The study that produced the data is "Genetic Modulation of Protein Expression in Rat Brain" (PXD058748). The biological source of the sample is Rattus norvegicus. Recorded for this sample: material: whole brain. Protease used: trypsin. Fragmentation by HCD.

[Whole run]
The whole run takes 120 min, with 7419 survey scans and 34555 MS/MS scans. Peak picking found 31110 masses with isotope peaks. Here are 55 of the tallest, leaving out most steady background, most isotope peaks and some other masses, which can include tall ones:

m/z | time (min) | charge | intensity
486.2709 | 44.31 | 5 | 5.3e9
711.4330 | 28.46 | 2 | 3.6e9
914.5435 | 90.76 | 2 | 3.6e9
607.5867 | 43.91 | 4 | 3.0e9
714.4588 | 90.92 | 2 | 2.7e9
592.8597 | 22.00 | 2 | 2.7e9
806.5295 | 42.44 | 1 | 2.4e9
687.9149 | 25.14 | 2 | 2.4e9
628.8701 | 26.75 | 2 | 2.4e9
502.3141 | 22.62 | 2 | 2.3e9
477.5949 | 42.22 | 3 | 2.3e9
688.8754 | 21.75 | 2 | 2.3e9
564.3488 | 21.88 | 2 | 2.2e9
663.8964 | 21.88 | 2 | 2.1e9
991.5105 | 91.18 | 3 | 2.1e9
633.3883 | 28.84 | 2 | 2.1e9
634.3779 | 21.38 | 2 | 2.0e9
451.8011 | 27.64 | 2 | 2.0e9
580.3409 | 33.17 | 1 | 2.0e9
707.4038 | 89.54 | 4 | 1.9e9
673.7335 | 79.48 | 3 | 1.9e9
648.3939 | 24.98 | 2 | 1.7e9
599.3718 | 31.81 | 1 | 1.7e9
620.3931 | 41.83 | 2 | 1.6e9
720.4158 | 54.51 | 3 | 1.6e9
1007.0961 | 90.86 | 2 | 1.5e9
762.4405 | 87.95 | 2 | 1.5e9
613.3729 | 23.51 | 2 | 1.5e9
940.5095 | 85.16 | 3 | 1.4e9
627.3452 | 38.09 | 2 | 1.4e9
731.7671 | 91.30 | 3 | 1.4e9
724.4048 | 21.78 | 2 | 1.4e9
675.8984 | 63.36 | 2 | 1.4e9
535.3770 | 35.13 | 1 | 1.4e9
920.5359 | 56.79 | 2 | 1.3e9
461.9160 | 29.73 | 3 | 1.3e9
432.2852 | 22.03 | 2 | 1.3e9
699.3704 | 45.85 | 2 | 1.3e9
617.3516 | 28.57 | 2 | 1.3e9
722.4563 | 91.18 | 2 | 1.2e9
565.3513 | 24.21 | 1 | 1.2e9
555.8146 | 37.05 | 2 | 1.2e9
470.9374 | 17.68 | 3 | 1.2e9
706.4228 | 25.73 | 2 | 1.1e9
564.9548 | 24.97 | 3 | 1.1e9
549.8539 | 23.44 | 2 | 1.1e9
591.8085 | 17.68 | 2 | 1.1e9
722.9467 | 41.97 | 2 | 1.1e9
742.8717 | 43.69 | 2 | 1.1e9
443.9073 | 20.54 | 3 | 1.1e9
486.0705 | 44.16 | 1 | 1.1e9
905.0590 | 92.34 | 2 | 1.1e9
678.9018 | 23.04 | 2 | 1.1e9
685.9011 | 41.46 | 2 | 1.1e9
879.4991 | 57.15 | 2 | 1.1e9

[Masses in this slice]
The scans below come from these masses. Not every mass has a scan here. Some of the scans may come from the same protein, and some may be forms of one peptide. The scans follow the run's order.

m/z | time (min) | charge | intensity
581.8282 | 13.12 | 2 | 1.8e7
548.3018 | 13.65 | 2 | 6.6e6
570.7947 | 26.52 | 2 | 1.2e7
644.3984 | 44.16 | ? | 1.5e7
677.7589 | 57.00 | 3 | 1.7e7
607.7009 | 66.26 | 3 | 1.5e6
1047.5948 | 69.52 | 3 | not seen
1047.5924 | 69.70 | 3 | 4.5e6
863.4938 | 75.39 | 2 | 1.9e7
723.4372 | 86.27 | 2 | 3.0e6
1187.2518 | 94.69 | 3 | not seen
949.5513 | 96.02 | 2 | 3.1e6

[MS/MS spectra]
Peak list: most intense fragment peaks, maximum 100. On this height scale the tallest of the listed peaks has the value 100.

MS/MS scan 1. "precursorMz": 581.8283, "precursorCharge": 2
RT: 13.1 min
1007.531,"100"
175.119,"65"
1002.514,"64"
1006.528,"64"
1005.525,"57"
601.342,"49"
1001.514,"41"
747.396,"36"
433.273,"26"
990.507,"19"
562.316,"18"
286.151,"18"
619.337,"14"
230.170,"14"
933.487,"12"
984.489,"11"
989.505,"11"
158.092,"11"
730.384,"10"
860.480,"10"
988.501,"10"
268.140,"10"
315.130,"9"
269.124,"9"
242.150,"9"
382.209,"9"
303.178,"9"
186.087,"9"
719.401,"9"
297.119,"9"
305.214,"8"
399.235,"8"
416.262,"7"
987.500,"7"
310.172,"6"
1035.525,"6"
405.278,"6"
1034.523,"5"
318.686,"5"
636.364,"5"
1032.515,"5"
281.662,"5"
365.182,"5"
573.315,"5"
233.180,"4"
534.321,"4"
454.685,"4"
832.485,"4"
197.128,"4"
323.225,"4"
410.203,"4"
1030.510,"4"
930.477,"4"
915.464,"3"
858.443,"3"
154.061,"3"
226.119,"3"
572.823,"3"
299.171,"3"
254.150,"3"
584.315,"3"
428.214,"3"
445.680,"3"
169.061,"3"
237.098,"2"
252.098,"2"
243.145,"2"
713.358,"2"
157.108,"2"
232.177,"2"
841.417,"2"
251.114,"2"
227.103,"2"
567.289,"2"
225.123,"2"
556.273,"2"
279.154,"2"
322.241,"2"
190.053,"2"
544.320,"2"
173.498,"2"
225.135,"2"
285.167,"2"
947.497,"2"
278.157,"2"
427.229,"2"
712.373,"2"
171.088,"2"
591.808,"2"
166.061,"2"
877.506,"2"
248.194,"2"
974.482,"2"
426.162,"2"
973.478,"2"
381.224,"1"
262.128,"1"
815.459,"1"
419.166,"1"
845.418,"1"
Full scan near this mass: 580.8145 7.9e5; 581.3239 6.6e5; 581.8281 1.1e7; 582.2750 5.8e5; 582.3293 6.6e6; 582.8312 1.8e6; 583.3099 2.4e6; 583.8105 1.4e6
Proposed sequence: (+304.21)-QEGQLQR
Confidence: 0.99
Source protein: Coiled-coil domain containing 177 (Ccdc177, D4A8V2)
Fragment annotation: y1-H2O+ at 157.108; y1-NH3+ at 158.092; y1+ at 175.119; y2-H2O+ at 285.167; y2-NH3+ at 286.151; internal EGQ-H2O at 297.119; internal GQL at 299.171; y2+ at 303.178; tag ion at 305.214; internal EGQ at 315.130; y3-NH3+ at 399.235; a1+ at 405.278; y3+ at 416.262; internal GQLQ at 427.229; internal EGQL at 428.214; b1+ at 433.273; a2+ at 534.321; y4+ at 544.320; b2+ at 562.316; prec-H2O++ at 572.823; prec-NH3++ at 573.315; y5-NH3+ at 584.315; y5+ at 601.342; b3+ at 619.337; y6-H2O+ at 712.373; y6-NH3+ at 713.358; a4+ at 719.401; y6+ at 730.384; b4+ at 747.396; a5+ at 832.485; b5+ at 860.480

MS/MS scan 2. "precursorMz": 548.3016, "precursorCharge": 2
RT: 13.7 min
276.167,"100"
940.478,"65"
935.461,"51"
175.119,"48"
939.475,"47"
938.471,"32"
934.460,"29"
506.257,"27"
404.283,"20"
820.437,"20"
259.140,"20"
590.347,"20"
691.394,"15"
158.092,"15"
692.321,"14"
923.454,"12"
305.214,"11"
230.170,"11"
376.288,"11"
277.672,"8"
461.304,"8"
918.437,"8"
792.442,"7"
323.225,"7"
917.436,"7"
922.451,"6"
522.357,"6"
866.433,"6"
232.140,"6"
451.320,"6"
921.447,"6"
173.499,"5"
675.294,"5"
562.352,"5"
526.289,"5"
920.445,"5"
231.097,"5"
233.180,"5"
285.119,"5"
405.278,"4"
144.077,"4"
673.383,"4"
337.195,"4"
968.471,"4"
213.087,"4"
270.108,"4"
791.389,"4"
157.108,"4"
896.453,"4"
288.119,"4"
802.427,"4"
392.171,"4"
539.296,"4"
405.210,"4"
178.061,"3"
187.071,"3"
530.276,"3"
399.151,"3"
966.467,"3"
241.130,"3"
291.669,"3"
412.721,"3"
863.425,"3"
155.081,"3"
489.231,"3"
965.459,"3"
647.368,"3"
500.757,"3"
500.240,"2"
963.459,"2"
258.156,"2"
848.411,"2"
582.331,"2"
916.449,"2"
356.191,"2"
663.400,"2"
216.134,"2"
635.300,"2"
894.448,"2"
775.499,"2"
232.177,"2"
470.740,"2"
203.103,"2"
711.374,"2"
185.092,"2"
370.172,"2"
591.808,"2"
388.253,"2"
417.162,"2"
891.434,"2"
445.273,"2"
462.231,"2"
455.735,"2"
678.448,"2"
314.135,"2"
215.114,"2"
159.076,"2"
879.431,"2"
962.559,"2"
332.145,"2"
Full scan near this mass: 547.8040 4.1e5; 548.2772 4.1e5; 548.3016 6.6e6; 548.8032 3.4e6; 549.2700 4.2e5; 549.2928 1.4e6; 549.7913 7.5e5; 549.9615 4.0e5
Proposed sequence: (+304.21)-VGETETR
Confidence: 0.99
Source protein: DDB1- and CUL4-associated factor 7 (Dcaf7, A6HJZ8)
Fragment annotation: y1-H2O+ at 157.108; y1-NH3+ at 158.092; internal GE-CO at 159.076; y1+ at 175.119; internal GE at 187.071; internal ET-CO at 203.103; internal ET-H2O at 213.087; internal ET at 231.097; y2-H2O+ at 258.156; y2-NH3+ at 259.140; internal GET-H2O at 270.108; y2+ at 276.167; internal GET at 288.119; tag ion at 305.214; internal TET-H2O at 314.135; internal TET at 332.145; a1+ at 376.288; b1+ at 404.283; y3+ at 405.210; internal GETE at 417.162; b2+ at 461.304; y4-NH3+ at 489.231; y4+ at 506.257; prec-H2O++ at 539.296; a3+ at 562.352; b3+ at 590.347; y5+ at 635.300; a4+ at 663.400; b4-H2O+ at 673.383; y6-NH3+ at 675.294; b4+ at 691.394; y6+ at 692.321; a5+ at 792.442; b5-H2O+ at 802.427; b5+ at 820.437

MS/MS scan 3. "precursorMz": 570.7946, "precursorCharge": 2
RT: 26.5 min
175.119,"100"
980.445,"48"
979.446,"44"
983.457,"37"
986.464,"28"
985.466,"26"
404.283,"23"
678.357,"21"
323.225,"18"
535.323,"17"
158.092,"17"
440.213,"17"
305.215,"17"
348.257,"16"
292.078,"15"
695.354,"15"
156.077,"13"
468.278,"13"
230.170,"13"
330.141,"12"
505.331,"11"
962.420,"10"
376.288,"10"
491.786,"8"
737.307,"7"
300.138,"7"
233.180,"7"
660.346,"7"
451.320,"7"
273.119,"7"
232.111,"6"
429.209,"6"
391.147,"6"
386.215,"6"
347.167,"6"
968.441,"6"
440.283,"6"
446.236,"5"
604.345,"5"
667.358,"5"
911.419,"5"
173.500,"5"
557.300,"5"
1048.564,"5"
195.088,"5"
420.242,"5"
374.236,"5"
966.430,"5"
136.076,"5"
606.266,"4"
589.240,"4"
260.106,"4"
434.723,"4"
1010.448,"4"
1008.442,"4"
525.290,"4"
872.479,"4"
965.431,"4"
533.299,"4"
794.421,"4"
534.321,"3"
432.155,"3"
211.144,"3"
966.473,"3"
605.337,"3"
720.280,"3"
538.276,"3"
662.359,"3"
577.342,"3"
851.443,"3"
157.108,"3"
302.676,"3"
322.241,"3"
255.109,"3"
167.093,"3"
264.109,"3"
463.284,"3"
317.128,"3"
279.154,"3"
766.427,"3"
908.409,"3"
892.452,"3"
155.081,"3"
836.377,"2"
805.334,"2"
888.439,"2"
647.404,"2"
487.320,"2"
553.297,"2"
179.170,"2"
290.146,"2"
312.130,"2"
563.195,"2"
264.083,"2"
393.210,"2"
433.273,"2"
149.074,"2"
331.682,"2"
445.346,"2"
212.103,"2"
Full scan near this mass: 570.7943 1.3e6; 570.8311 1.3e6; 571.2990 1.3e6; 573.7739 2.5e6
Proposed sequence: (+304.21)-VMC(+57.02)VGDR
Confidence: 0.99
Source protein: RAB24, member RAS oncogene family (Rab24, A0A096MKB0)
Fragment annotation: y1-H2O+ at 157.108; y1-NH3+ at 158.092; y1+ at 175.119; y2-NH3+ at 273.119; y2+ at 290.146; tag ion at 305.215; internal C(+57.02)VG at 317.128; y3-NH3+ at 330.141; y3+ at 347.167; a1+ at 376.288; internal MC(+57.02)V at 391.147; b1+ at 404.283; y4-NH3+ at 429.209; internal C(+57.02)VGD at 432.155; y4+ at 446.236; b2+ at 535.323; y5-NH3+ at 589.240; y5+ at 606.266; a3+ at 667.358; b3+ at 695.354; y6-NH3+ at 720.280; y6+ at 737.307; a4+ at 766.427; b4+ at 794.421; b5+ at 851.443; b6+ at 966.473

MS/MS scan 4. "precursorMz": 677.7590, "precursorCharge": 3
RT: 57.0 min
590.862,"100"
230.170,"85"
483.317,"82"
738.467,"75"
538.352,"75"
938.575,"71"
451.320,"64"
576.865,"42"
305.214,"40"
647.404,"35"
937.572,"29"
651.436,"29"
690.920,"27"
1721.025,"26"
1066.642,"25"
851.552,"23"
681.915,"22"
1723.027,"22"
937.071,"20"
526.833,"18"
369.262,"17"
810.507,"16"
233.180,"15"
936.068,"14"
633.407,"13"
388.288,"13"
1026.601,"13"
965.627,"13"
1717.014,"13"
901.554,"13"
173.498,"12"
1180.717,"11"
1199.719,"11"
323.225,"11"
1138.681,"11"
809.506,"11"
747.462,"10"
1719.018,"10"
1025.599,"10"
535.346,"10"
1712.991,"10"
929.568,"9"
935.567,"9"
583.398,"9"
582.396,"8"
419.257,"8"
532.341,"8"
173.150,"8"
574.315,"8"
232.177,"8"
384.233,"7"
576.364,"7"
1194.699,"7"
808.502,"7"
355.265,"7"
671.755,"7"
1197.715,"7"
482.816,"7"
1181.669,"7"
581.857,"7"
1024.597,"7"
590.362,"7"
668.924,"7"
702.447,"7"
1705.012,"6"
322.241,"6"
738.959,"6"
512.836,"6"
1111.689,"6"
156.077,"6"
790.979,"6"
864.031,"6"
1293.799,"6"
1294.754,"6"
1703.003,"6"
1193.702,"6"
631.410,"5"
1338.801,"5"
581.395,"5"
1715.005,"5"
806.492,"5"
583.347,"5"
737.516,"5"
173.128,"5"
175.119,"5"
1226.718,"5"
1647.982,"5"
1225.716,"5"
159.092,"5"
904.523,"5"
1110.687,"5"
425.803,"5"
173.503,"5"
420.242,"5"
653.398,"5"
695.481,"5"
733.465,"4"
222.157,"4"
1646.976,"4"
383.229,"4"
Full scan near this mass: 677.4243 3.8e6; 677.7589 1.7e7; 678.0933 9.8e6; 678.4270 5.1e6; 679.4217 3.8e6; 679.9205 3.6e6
Proposed sequence: (+304.21)-K(+304.21)LDSQISLSK(+304.21)
Confidence: 0.99
Source protein: LysM and putative peptidoglycan-binding domain-containing protein 1 (Lysmd1, Q5HZA4)
Fragment annotation: tag ion at 305.214; b1++ at 369.262; b2++ at 425.803; y1+ at 451.320; b3++ at 483.317; b4++ at 526.833; y2+ at 538.352; b5-H2O++ at 581.857; b5++ at 590.862; b6++ at 647.404; y3+ at 651.436; prec-H2O+++ at 671.755; b7-H2O++ at 681.915; b7++ at 690.920; b1+ at 737.516; y4+ at 738.467; b8++ at 747.462; b9++ at 790.979; y5+ at 851.552; b3+ at 965.627; y7+ at 1066.642; b5+ at 1180.717; y8+ at 1181.669; b6+ at 1293.799; y9+ at 1294.754

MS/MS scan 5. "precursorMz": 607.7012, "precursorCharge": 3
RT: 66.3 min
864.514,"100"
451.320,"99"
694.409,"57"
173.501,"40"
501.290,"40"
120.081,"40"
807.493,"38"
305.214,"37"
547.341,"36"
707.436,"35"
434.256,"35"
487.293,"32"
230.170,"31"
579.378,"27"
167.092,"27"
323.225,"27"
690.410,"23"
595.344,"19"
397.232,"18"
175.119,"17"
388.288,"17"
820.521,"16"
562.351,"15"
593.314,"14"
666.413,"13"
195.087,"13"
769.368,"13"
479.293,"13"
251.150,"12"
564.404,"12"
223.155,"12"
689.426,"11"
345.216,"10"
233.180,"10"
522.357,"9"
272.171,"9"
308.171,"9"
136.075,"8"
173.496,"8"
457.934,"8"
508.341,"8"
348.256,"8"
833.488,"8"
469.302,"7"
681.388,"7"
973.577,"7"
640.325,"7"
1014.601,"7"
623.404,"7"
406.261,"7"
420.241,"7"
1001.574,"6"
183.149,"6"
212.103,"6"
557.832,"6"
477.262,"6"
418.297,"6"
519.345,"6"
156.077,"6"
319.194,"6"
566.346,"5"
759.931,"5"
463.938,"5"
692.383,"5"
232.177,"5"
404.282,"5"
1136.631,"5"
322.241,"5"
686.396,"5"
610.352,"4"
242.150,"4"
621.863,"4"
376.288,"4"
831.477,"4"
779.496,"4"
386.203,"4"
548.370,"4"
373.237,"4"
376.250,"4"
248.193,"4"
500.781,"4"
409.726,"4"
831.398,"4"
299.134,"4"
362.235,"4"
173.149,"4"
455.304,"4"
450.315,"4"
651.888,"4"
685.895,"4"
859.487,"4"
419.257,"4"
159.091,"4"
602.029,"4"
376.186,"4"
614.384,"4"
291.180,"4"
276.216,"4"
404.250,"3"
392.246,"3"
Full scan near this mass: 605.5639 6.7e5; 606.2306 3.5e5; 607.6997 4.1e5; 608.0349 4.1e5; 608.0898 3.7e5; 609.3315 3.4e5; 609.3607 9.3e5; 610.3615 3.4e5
Proposed sequence: (+304.21)-ELFLGHIQQK(+304.21)
Confidence: 0.99
Source protein: Complex I assembly factor ACAD9, mitochondrial (Acad9, B1WC61)
Fragment annotation: imm. F at 120.081; internal GH-CO at 167.092; internal GH at 195.087; internal HI-CO at 223.155; internal IQ at 242.150; internal HI at 251.150; tag ion at 305.214; internal LGH at 308.171; a1+ at 406.261; b1+ at 434.256; y1+ at 451.320; y5++ at 479.293; b6++ at 501.290; a2+ at 519.345; b2+ at 547.341; b7++ at 557.832; y2-NH3+ at 562.351; y2+ at 579.378; prec-NH3+++ at 602.029; b8++ at 621.863; a3+ at 666.413; b9++ at 685.895; b9++ isotope at 686.396; y3-H2O+ at 689.426; y3-NH3+ at 690.410; b3+ at 694.409; y3+ at 707.436; a4+ at 779.496; b4+ at 807.493; y4+ at 820.521; b5+ at 864.514; a6+ at 973.577; b6+ at 1001.574; y6+ at 1014.601

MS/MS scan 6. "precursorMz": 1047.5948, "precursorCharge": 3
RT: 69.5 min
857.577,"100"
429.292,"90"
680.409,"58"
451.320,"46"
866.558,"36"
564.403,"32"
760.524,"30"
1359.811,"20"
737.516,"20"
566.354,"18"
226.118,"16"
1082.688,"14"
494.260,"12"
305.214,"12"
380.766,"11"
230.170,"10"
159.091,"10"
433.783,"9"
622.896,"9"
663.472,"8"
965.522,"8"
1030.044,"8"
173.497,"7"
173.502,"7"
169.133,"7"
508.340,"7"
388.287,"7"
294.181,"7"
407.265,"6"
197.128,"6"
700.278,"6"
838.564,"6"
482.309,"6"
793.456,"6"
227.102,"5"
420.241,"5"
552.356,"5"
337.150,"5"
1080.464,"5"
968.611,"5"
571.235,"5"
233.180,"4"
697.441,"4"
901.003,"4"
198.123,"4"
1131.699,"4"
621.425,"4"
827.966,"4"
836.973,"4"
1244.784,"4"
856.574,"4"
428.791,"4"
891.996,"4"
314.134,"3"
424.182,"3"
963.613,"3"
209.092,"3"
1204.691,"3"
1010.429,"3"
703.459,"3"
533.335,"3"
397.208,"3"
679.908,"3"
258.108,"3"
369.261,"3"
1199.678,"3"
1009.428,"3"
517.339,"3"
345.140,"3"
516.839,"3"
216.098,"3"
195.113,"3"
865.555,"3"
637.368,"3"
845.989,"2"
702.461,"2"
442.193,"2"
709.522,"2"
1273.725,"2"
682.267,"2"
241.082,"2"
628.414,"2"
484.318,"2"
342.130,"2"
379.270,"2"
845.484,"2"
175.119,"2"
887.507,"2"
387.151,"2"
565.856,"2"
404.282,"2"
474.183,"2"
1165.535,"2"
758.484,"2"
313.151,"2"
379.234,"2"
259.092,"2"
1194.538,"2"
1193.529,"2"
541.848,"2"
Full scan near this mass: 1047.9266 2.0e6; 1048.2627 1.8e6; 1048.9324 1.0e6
Proposed sequence: (+304.21)-K(+304.21)EPPALDPESQEEPQPPVLK(+304.21)
Confidence: 0.99
Source protein: peptidylprolyl isomerase (Fkbp15, A0A8I6A7U0)
Fragment annotation: internal PV-CO at 169.133; internal PP at 195.113; internal PV at 197.128; internal PQ-CO at 198.123; internal EP-H2O at 209.092; internal SQ at 216.098; internal PQ at 226.118; internal EP at 227.102; internal EE-H2O at 241.082; internal QE at 258.108; internal EE at 259.092; internal PPV at 294.181; tag ion at 305.214; internal PES at 314.134; internal DPE at 342.130; internal ESQ at 345.140; b1++ at 369.261; internal PPAL at 379.234; y4++ at 380.766; internal QEE at 387.151; internal PALD at 397.208; internal PPVL at 407.265; y5++ at 429.292; b2++ at 433.783; internal PESQ at 442.193; y1+ at 451.320; internal ESQE at 474.183; b3++ at 482.309; internal PPALD at 494.260; y7-NH3++ at 533.335; y7++ at 541.848; y2+ at 564.403; b5++ at 566.354; internal PESQE at 571.235; b6++ at 622.896; y3+ at 663.472; b7++ at 680.409; internal PESQEE at 700.278; a1+ at 709.522; b1+ at 737.516; y4+ at 760.524; b9++ at 793.456; b10-H2O++ at 827.966; b10++ at 836.973; a2+ at 838.564; y5+ at 857.577; b2+ at 866.558; b11-H2O++ at 891.996; b11++ at 901.003; b3+ at 963.613; b12++ at 965.522; y6-NH3+ at 968.611; b13++ at 1030.044; y7+ at 1082.688; b5+ at 1131.699; b6+ at 1244.784; b7+ at 1359.811
Likely also present: (+304.21)-DSEDEEAWIQETEPSAASTHLGK(+304.21), charge 3, m/z 1046.85; its peaks: y2+ at 508.340; y3+ at 621.425; y4+ at 758.484; b6+ at 1009.428; b7+ at 1080.464

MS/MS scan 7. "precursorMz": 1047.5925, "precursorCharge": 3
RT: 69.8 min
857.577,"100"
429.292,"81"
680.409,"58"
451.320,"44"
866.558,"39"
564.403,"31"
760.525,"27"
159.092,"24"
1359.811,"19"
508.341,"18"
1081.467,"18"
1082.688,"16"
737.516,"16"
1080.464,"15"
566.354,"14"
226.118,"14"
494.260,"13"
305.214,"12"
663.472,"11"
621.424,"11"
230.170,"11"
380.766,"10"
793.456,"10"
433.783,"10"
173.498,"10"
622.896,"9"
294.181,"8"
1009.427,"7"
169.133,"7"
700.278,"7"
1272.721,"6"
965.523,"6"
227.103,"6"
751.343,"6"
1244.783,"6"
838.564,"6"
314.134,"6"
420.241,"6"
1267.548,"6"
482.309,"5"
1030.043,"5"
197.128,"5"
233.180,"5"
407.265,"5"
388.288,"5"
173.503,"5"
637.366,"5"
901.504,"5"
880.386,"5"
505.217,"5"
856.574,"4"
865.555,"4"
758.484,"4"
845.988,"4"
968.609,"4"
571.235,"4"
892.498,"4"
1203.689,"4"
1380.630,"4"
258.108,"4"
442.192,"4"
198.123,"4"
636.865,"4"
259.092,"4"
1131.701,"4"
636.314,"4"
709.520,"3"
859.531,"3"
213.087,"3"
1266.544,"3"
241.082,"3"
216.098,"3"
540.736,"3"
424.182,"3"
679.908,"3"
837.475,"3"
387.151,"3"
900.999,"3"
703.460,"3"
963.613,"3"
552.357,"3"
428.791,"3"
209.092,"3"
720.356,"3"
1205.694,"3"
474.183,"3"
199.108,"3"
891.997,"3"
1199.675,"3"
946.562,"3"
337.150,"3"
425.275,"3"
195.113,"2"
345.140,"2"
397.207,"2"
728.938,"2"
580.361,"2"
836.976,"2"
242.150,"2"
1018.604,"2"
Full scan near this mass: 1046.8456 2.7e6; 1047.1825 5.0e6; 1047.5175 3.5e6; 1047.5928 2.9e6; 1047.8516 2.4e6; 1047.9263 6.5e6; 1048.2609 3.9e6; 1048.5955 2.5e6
The same precursor as scan 6 and at about the same time. Recurring here: scan 6's y1+, y2+, y3+, y4+, y4++, y5+, y5++ and y7+.
Proposed sequence: (+304.21)-K(+304.21)EPPALDPESQEEPQPPVLK(+304.21)
Confidence: 0.99
Source protein: peptidylprolyl isomerase (Fkbp15, A0A8I6A7U0)
Fragment annotation: internal PV-CO at 169.133; internal PP at 195.113; internal PV at 197.128; internal PQ-CO at 198.123; internal EP-CO at 199.108; internal EP-H2O at 209.092; internal DP at 213.087; internal SQ at 216.098; internal PQ at 226.118; internal EP at 227.103; internal EE-H2O at 241.082; internal QE at 258.108; internal EE at 259.092; internal PPV at 294.181; tag ion at 305.214; internal PES at 314.134; internal ESQ at 345.140; y4++ at 380.766; internal QEE at 387.151; internal PALD at 397.207; internal PPVL at 407.265; y5++ at 429.292; b2++ at 433.783; internal PESQ at 442.192; y1+ at 451.320; internal ESQE at 474.183; b3++ at 482.309; internal PPALD at 494.260; y2+ at 564.403; b5++ at 566.354; internal PESQE at 571.235; b6++ at 622.896; y3+ at 663.472; b7++ at 680.409; internal PESQEE at 700.278; a1+ at 709.520; b8++ at 728.938; b1+ at 737.516; y4+ at 760.525; b9++ at 793.456; b10++ at 836.976; b10++ isotope at 837.475; a2+ at 838.564; y5+ at 857.577; b2+ at 866.558; b11-H2O++ at 891.997; b11-H2O++ isotope at 892.498; b11++ at 900.999; b11++ isotope at 901.504; b3+ at 963.613; b12++ at 965.523; y6-NH3+ at 968.609; b13++ at 1030.043; y7+ at 1082.688; b5+ at 1131.701; b6+ at 1244.783; b7+ at 1359.811
Likely also present: (+304.21)-DSEDEEAWIQETEPSAASTHLGK(+304.21), charge 3, m/z 1046.85; its peaks: y2+ at 508.341; y3+ at 621.424; b3+ at 636.314; b4+ at 751.343; y4+ at 758.484; y5+ at 859.531; b5+ at 880.386; y6+ at 946.562; b6+ at 1009.427; b7+ at 1080.464; b8+ at 1266.544; y10+ at 1272.721

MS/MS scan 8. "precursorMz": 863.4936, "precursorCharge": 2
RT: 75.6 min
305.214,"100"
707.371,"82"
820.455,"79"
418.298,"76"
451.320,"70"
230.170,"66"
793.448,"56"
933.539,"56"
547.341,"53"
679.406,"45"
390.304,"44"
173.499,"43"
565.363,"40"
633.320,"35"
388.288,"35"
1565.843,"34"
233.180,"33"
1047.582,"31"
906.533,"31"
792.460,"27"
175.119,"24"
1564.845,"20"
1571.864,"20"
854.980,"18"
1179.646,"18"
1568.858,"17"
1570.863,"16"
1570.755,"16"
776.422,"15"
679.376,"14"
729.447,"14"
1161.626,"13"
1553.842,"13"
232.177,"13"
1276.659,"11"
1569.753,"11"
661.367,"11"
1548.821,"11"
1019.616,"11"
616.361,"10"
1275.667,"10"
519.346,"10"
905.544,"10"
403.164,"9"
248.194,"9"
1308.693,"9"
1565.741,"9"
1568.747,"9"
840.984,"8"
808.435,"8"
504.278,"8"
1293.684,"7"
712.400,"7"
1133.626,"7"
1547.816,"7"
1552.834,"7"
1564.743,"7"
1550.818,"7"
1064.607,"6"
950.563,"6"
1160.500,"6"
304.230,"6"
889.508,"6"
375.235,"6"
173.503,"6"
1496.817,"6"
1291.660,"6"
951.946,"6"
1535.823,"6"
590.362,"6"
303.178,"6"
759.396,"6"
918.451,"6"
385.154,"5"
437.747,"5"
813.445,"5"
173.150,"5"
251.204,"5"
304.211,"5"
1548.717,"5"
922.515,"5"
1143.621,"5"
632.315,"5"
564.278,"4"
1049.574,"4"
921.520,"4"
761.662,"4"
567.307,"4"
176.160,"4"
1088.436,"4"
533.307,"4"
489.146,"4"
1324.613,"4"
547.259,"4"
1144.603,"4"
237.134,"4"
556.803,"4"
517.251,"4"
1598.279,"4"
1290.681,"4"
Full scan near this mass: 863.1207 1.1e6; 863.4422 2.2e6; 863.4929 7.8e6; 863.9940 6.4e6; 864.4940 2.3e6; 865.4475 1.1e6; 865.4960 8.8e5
Proposed sequence: (+304.21)-LEC(+57.02)LLNNNK(+304.21)
Confidence: 0.99
Source protein: DDB1- and CUL4-associated factor 7 (Dcaf7, A6HJZ8)
Fragment annotation: tag ion at 305.214; internal EC(+57.02)L-H2O at 385.154; a1+ at 390.304; internal EC(+57.02)L at 403.164; b1+ at 418.298; y1+ at 451.320; a2+ at 519.346; b2+ at 547.341; y2+ at 565.363; a3+ at 679.376; y3+ at 679.406; b3+ at 707.371; y4-NH3+ at 776.422; a4+ at 792.460; y4+ at 793.448; b4+ at 820.455; prec-NH3++ at 854.980; y5-NH3+ at 889.508; a5+ at 905.544; y5+ at 906.533; b5+ at 933.539; y6+ at 1019.616; b6+ at 1047.582; a7+ at 1133.626; b7-H2O+ at 1143.621; b7-NH3+ at 1144.603; b7+ at 1161.626; y7+ at 1179.646; b8+ at 1275.667; b8+ isotope at 1276.659; y8-H2O+ at 1290.681; y8-NH3+ at 1291.660; y8+ at 1308.693

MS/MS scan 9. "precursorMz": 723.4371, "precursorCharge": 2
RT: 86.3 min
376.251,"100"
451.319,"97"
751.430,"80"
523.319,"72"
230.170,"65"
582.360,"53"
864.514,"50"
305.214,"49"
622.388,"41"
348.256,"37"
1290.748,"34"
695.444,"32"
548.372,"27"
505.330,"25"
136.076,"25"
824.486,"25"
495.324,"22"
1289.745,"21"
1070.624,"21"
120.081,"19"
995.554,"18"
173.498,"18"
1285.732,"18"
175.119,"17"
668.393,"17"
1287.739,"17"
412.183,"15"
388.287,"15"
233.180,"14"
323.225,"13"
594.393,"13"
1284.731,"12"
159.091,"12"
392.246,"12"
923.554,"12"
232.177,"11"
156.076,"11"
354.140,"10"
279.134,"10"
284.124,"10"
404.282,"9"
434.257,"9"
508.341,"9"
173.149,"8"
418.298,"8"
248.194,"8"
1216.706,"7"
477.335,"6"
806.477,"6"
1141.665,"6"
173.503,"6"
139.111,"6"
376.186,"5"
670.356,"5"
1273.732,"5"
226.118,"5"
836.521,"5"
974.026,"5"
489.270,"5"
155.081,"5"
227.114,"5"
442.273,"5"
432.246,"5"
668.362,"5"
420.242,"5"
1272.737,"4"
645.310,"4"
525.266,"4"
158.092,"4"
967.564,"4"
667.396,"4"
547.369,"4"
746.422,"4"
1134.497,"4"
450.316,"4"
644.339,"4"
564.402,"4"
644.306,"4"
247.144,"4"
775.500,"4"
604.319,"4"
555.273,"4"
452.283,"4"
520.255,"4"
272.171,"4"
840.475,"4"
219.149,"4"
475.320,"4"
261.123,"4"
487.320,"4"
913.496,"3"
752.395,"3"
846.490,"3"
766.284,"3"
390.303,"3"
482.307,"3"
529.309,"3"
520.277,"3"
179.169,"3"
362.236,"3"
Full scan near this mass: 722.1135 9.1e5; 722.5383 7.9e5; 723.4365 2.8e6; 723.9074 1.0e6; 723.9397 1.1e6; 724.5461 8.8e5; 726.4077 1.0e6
Proposed sequence: (+304.21)-AFVELMK(+304.21)
Confidence: 0.99
Source protein: Phosphoacetylglucosamine mutase (Pgm3, A6I1U8)
Fragment annotation: imm. F at 120.081; internal FV-CO at 219.149; internal FV at 247.144; tag ion at 305.214; a1+ at 348.256; internal FVE at 376.186; b1+ at 376.251; y1+ at 451.319; internal FVEL at 489.270; a2+ at 495.324; b2+ at 523.319; y2+ at 582.360; a3+ at 594.393; b3+ at 622.388; y3+ at 695.444; b4+ at 751.430; y4-H2O+ at 806.477; y4+ at 824.486; a5+ at 836.521; b5+ at 864.514; y5+ at 923.554; a6+ at 967.564; b6+ at 995.554; y6+ at 1070.624

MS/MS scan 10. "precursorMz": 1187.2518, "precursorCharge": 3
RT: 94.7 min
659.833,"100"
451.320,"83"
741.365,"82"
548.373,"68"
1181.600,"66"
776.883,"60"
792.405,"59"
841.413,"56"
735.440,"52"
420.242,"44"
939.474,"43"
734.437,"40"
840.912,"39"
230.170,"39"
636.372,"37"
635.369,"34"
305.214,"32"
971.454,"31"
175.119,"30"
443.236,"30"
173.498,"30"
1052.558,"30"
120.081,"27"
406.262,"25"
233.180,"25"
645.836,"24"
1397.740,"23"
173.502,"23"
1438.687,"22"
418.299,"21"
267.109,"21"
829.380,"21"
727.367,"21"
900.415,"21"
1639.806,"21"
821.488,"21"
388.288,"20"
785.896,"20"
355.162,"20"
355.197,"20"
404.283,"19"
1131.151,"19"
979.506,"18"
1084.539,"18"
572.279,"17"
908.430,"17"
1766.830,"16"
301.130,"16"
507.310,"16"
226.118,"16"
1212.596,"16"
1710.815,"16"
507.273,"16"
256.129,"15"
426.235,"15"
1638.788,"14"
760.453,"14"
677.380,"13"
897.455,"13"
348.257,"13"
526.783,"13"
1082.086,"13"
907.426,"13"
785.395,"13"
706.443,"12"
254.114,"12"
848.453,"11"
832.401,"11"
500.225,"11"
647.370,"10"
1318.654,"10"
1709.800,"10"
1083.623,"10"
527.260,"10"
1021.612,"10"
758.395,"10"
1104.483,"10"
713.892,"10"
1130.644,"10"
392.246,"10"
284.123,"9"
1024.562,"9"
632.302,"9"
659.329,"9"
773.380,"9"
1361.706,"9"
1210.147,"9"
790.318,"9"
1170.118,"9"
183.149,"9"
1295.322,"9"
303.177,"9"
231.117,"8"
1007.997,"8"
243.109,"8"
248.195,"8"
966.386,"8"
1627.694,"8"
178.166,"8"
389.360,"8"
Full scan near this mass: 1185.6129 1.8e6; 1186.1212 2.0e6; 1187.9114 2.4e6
Proposed sequence: (+304.21)-DSLGDFIEHYAQLGPSSPEQLAAGAEEGGGPR
Confidence: 0.99
Source protein: Transcriptional regulator protein Pur-beta (Purb, Q68A21)
Fragment annotation: imm. F at 120.081; y1+ at 175.119; tag ion at 305.214; internal PEQ at 355.162; internal LGPS at 355.197; a1+ at 392.246; b1+ at 420.242; y5+ at 443.236; internal HYAQ at 500.225; b2+ at 507.273; internal FIEH at 527.260; y6+ at 572.279; b9++ at 659.833; b4+ at 677.380; b10++ at 741.365; b11++ at 776.883; b5+ at 792.405; y9+ at 829.380; b12-NH3++ at 832.401; b12++ at 840.912; b12++ isotope at 841.413; b13++ at 897.455; y10+ at 900.415; b6+ at 939.474; y11+ at 971.454; a7+ at 1024.562; b7+ at 1052.558; y12+ at 1084.539; b8+ at 1181.600; y13+ at 1212.596; b9+ at 1318.654; y15+ at 1438.687; y18+ at 1709.800; y18+ isotope at 1710.815; y19+ at 1766.830

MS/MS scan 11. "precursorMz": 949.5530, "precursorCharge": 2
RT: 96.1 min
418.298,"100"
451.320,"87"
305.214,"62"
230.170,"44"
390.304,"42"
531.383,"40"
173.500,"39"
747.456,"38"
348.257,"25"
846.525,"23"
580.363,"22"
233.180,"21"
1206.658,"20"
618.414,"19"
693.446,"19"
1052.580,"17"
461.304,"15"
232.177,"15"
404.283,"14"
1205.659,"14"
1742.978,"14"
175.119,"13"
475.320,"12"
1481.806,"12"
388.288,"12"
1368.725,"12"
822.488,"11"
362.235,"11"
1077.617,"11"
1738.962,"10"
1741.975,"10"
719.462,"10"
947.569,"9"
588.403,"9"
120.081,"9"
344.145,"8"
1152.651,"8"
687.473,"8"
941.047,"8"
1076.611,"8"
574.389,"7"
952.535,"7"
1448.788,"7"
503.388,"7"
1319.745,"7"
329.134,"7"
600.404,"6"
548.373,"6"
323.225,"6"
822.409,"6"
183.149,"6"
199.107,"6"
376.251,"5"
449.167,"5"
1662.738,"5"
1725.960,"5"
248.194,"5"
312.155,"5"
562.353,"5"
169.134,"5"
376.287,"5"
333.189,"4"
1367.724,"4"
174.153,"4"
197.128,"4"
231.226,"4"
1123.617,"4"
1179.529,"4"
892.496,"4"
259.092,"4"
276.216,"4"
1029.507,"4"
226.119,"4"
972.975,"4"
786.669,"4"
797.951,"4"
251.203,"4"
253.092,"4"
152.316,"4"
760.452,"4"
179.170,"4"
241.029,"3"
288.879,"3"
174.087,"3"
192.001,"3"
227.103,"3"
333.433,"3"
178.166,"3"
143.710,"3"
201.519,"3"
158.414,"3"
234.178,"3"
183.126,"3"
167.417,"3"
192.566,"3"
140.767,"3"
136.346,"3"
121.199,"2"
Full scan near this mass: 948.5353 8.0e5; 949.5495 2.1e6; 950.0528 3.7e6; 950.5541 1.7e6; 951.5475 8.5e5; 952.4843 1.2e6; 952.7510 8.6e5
Proposed sequence: (+304.21)-LLSEVTEELEK(+304.21)
Confidence: 0.99
Source protein: Intraflagellar transport protein 57 homolog (Ift57, D4A1V1)
Fragment annotation: internal EE at 259.092; tag ion at 305.214; a1+ at 390.304; b1+ at 418.298; y1+ at 451.320; a2+ at 503.388; b2+ at 531.383; y2-H2O+ at 562.353; y2+ at 580.363; b3-H2O+ at 600.404; b3+ at 618.414; y3+ at 693.446; a4+ at 719.462; b4+ at 747.456; y4+ at 822.488; b5+ at 846.525; prec-NH3++ at 941.047; b6+ at 947.569; y6+ at 1052.580; b7+ at 1076.611; b8+ at 1205.659; b8+ isotope at 1206.658; y9+ at 1367.724

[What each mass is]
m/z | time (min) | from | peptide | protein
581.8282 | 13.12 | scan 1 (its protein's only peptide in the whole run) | (+304.21)-QEGQLQR | Ccdc177 (rests on one peptide)
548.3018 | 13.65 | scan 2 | (+304.21)-VGETETR | Dcaf7
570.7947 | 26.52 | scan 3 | (+304.21)-VMC(+57.02)VGDR | Rab24
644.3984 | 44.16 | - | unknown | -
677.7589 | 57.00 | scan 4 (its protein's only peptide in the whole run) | (+304.21)-K(+304.21)LDSQISLSK(+304.21) | Lysmd1 (rests on one peptide)
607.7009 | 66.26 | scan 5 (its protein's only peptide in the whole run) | (+304.21)-ELFLGHIQQK(+304.21) | Acad9 (rests on one peptide)
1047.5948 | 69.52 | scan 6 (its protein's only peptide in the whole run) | (+304.21)-K(+304.21)EPPALDPESQEEPQPPVLK(+304.21) | Fkbp15 (rests on one peptide)
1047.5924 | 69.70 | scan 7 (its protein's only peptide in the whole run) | (+304.21)-K(+304.21)EPPALDPESQEEPQPPVLK(+304.21) | Fkbp15 (rests on one peptide)
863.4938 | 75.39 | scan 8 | (+304.21)-LEC(+57.02)LLNNNK(+304.21) | Dcaf7
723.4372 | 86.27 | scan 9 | (+304.21)-AFVELMK(+304.21) | Pgm3
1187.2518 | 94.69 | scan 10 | (+304.21)-DSLGDFIEHYAQLGPSSPEQLAAGAEEGGGPR | Purb
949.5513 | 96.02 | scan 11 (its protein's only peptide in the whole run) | (+304.21)-LLSEVTEELEK(+304.21) | Ift57 (rests on one peptide)

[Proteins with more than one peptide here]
- Scans 2 and 8: 2 peptides of DDB1- and CUL4-associated factor 7 (Dcaf7, A6HJZ8). These scans cover residues 100-115 of its 342 residues.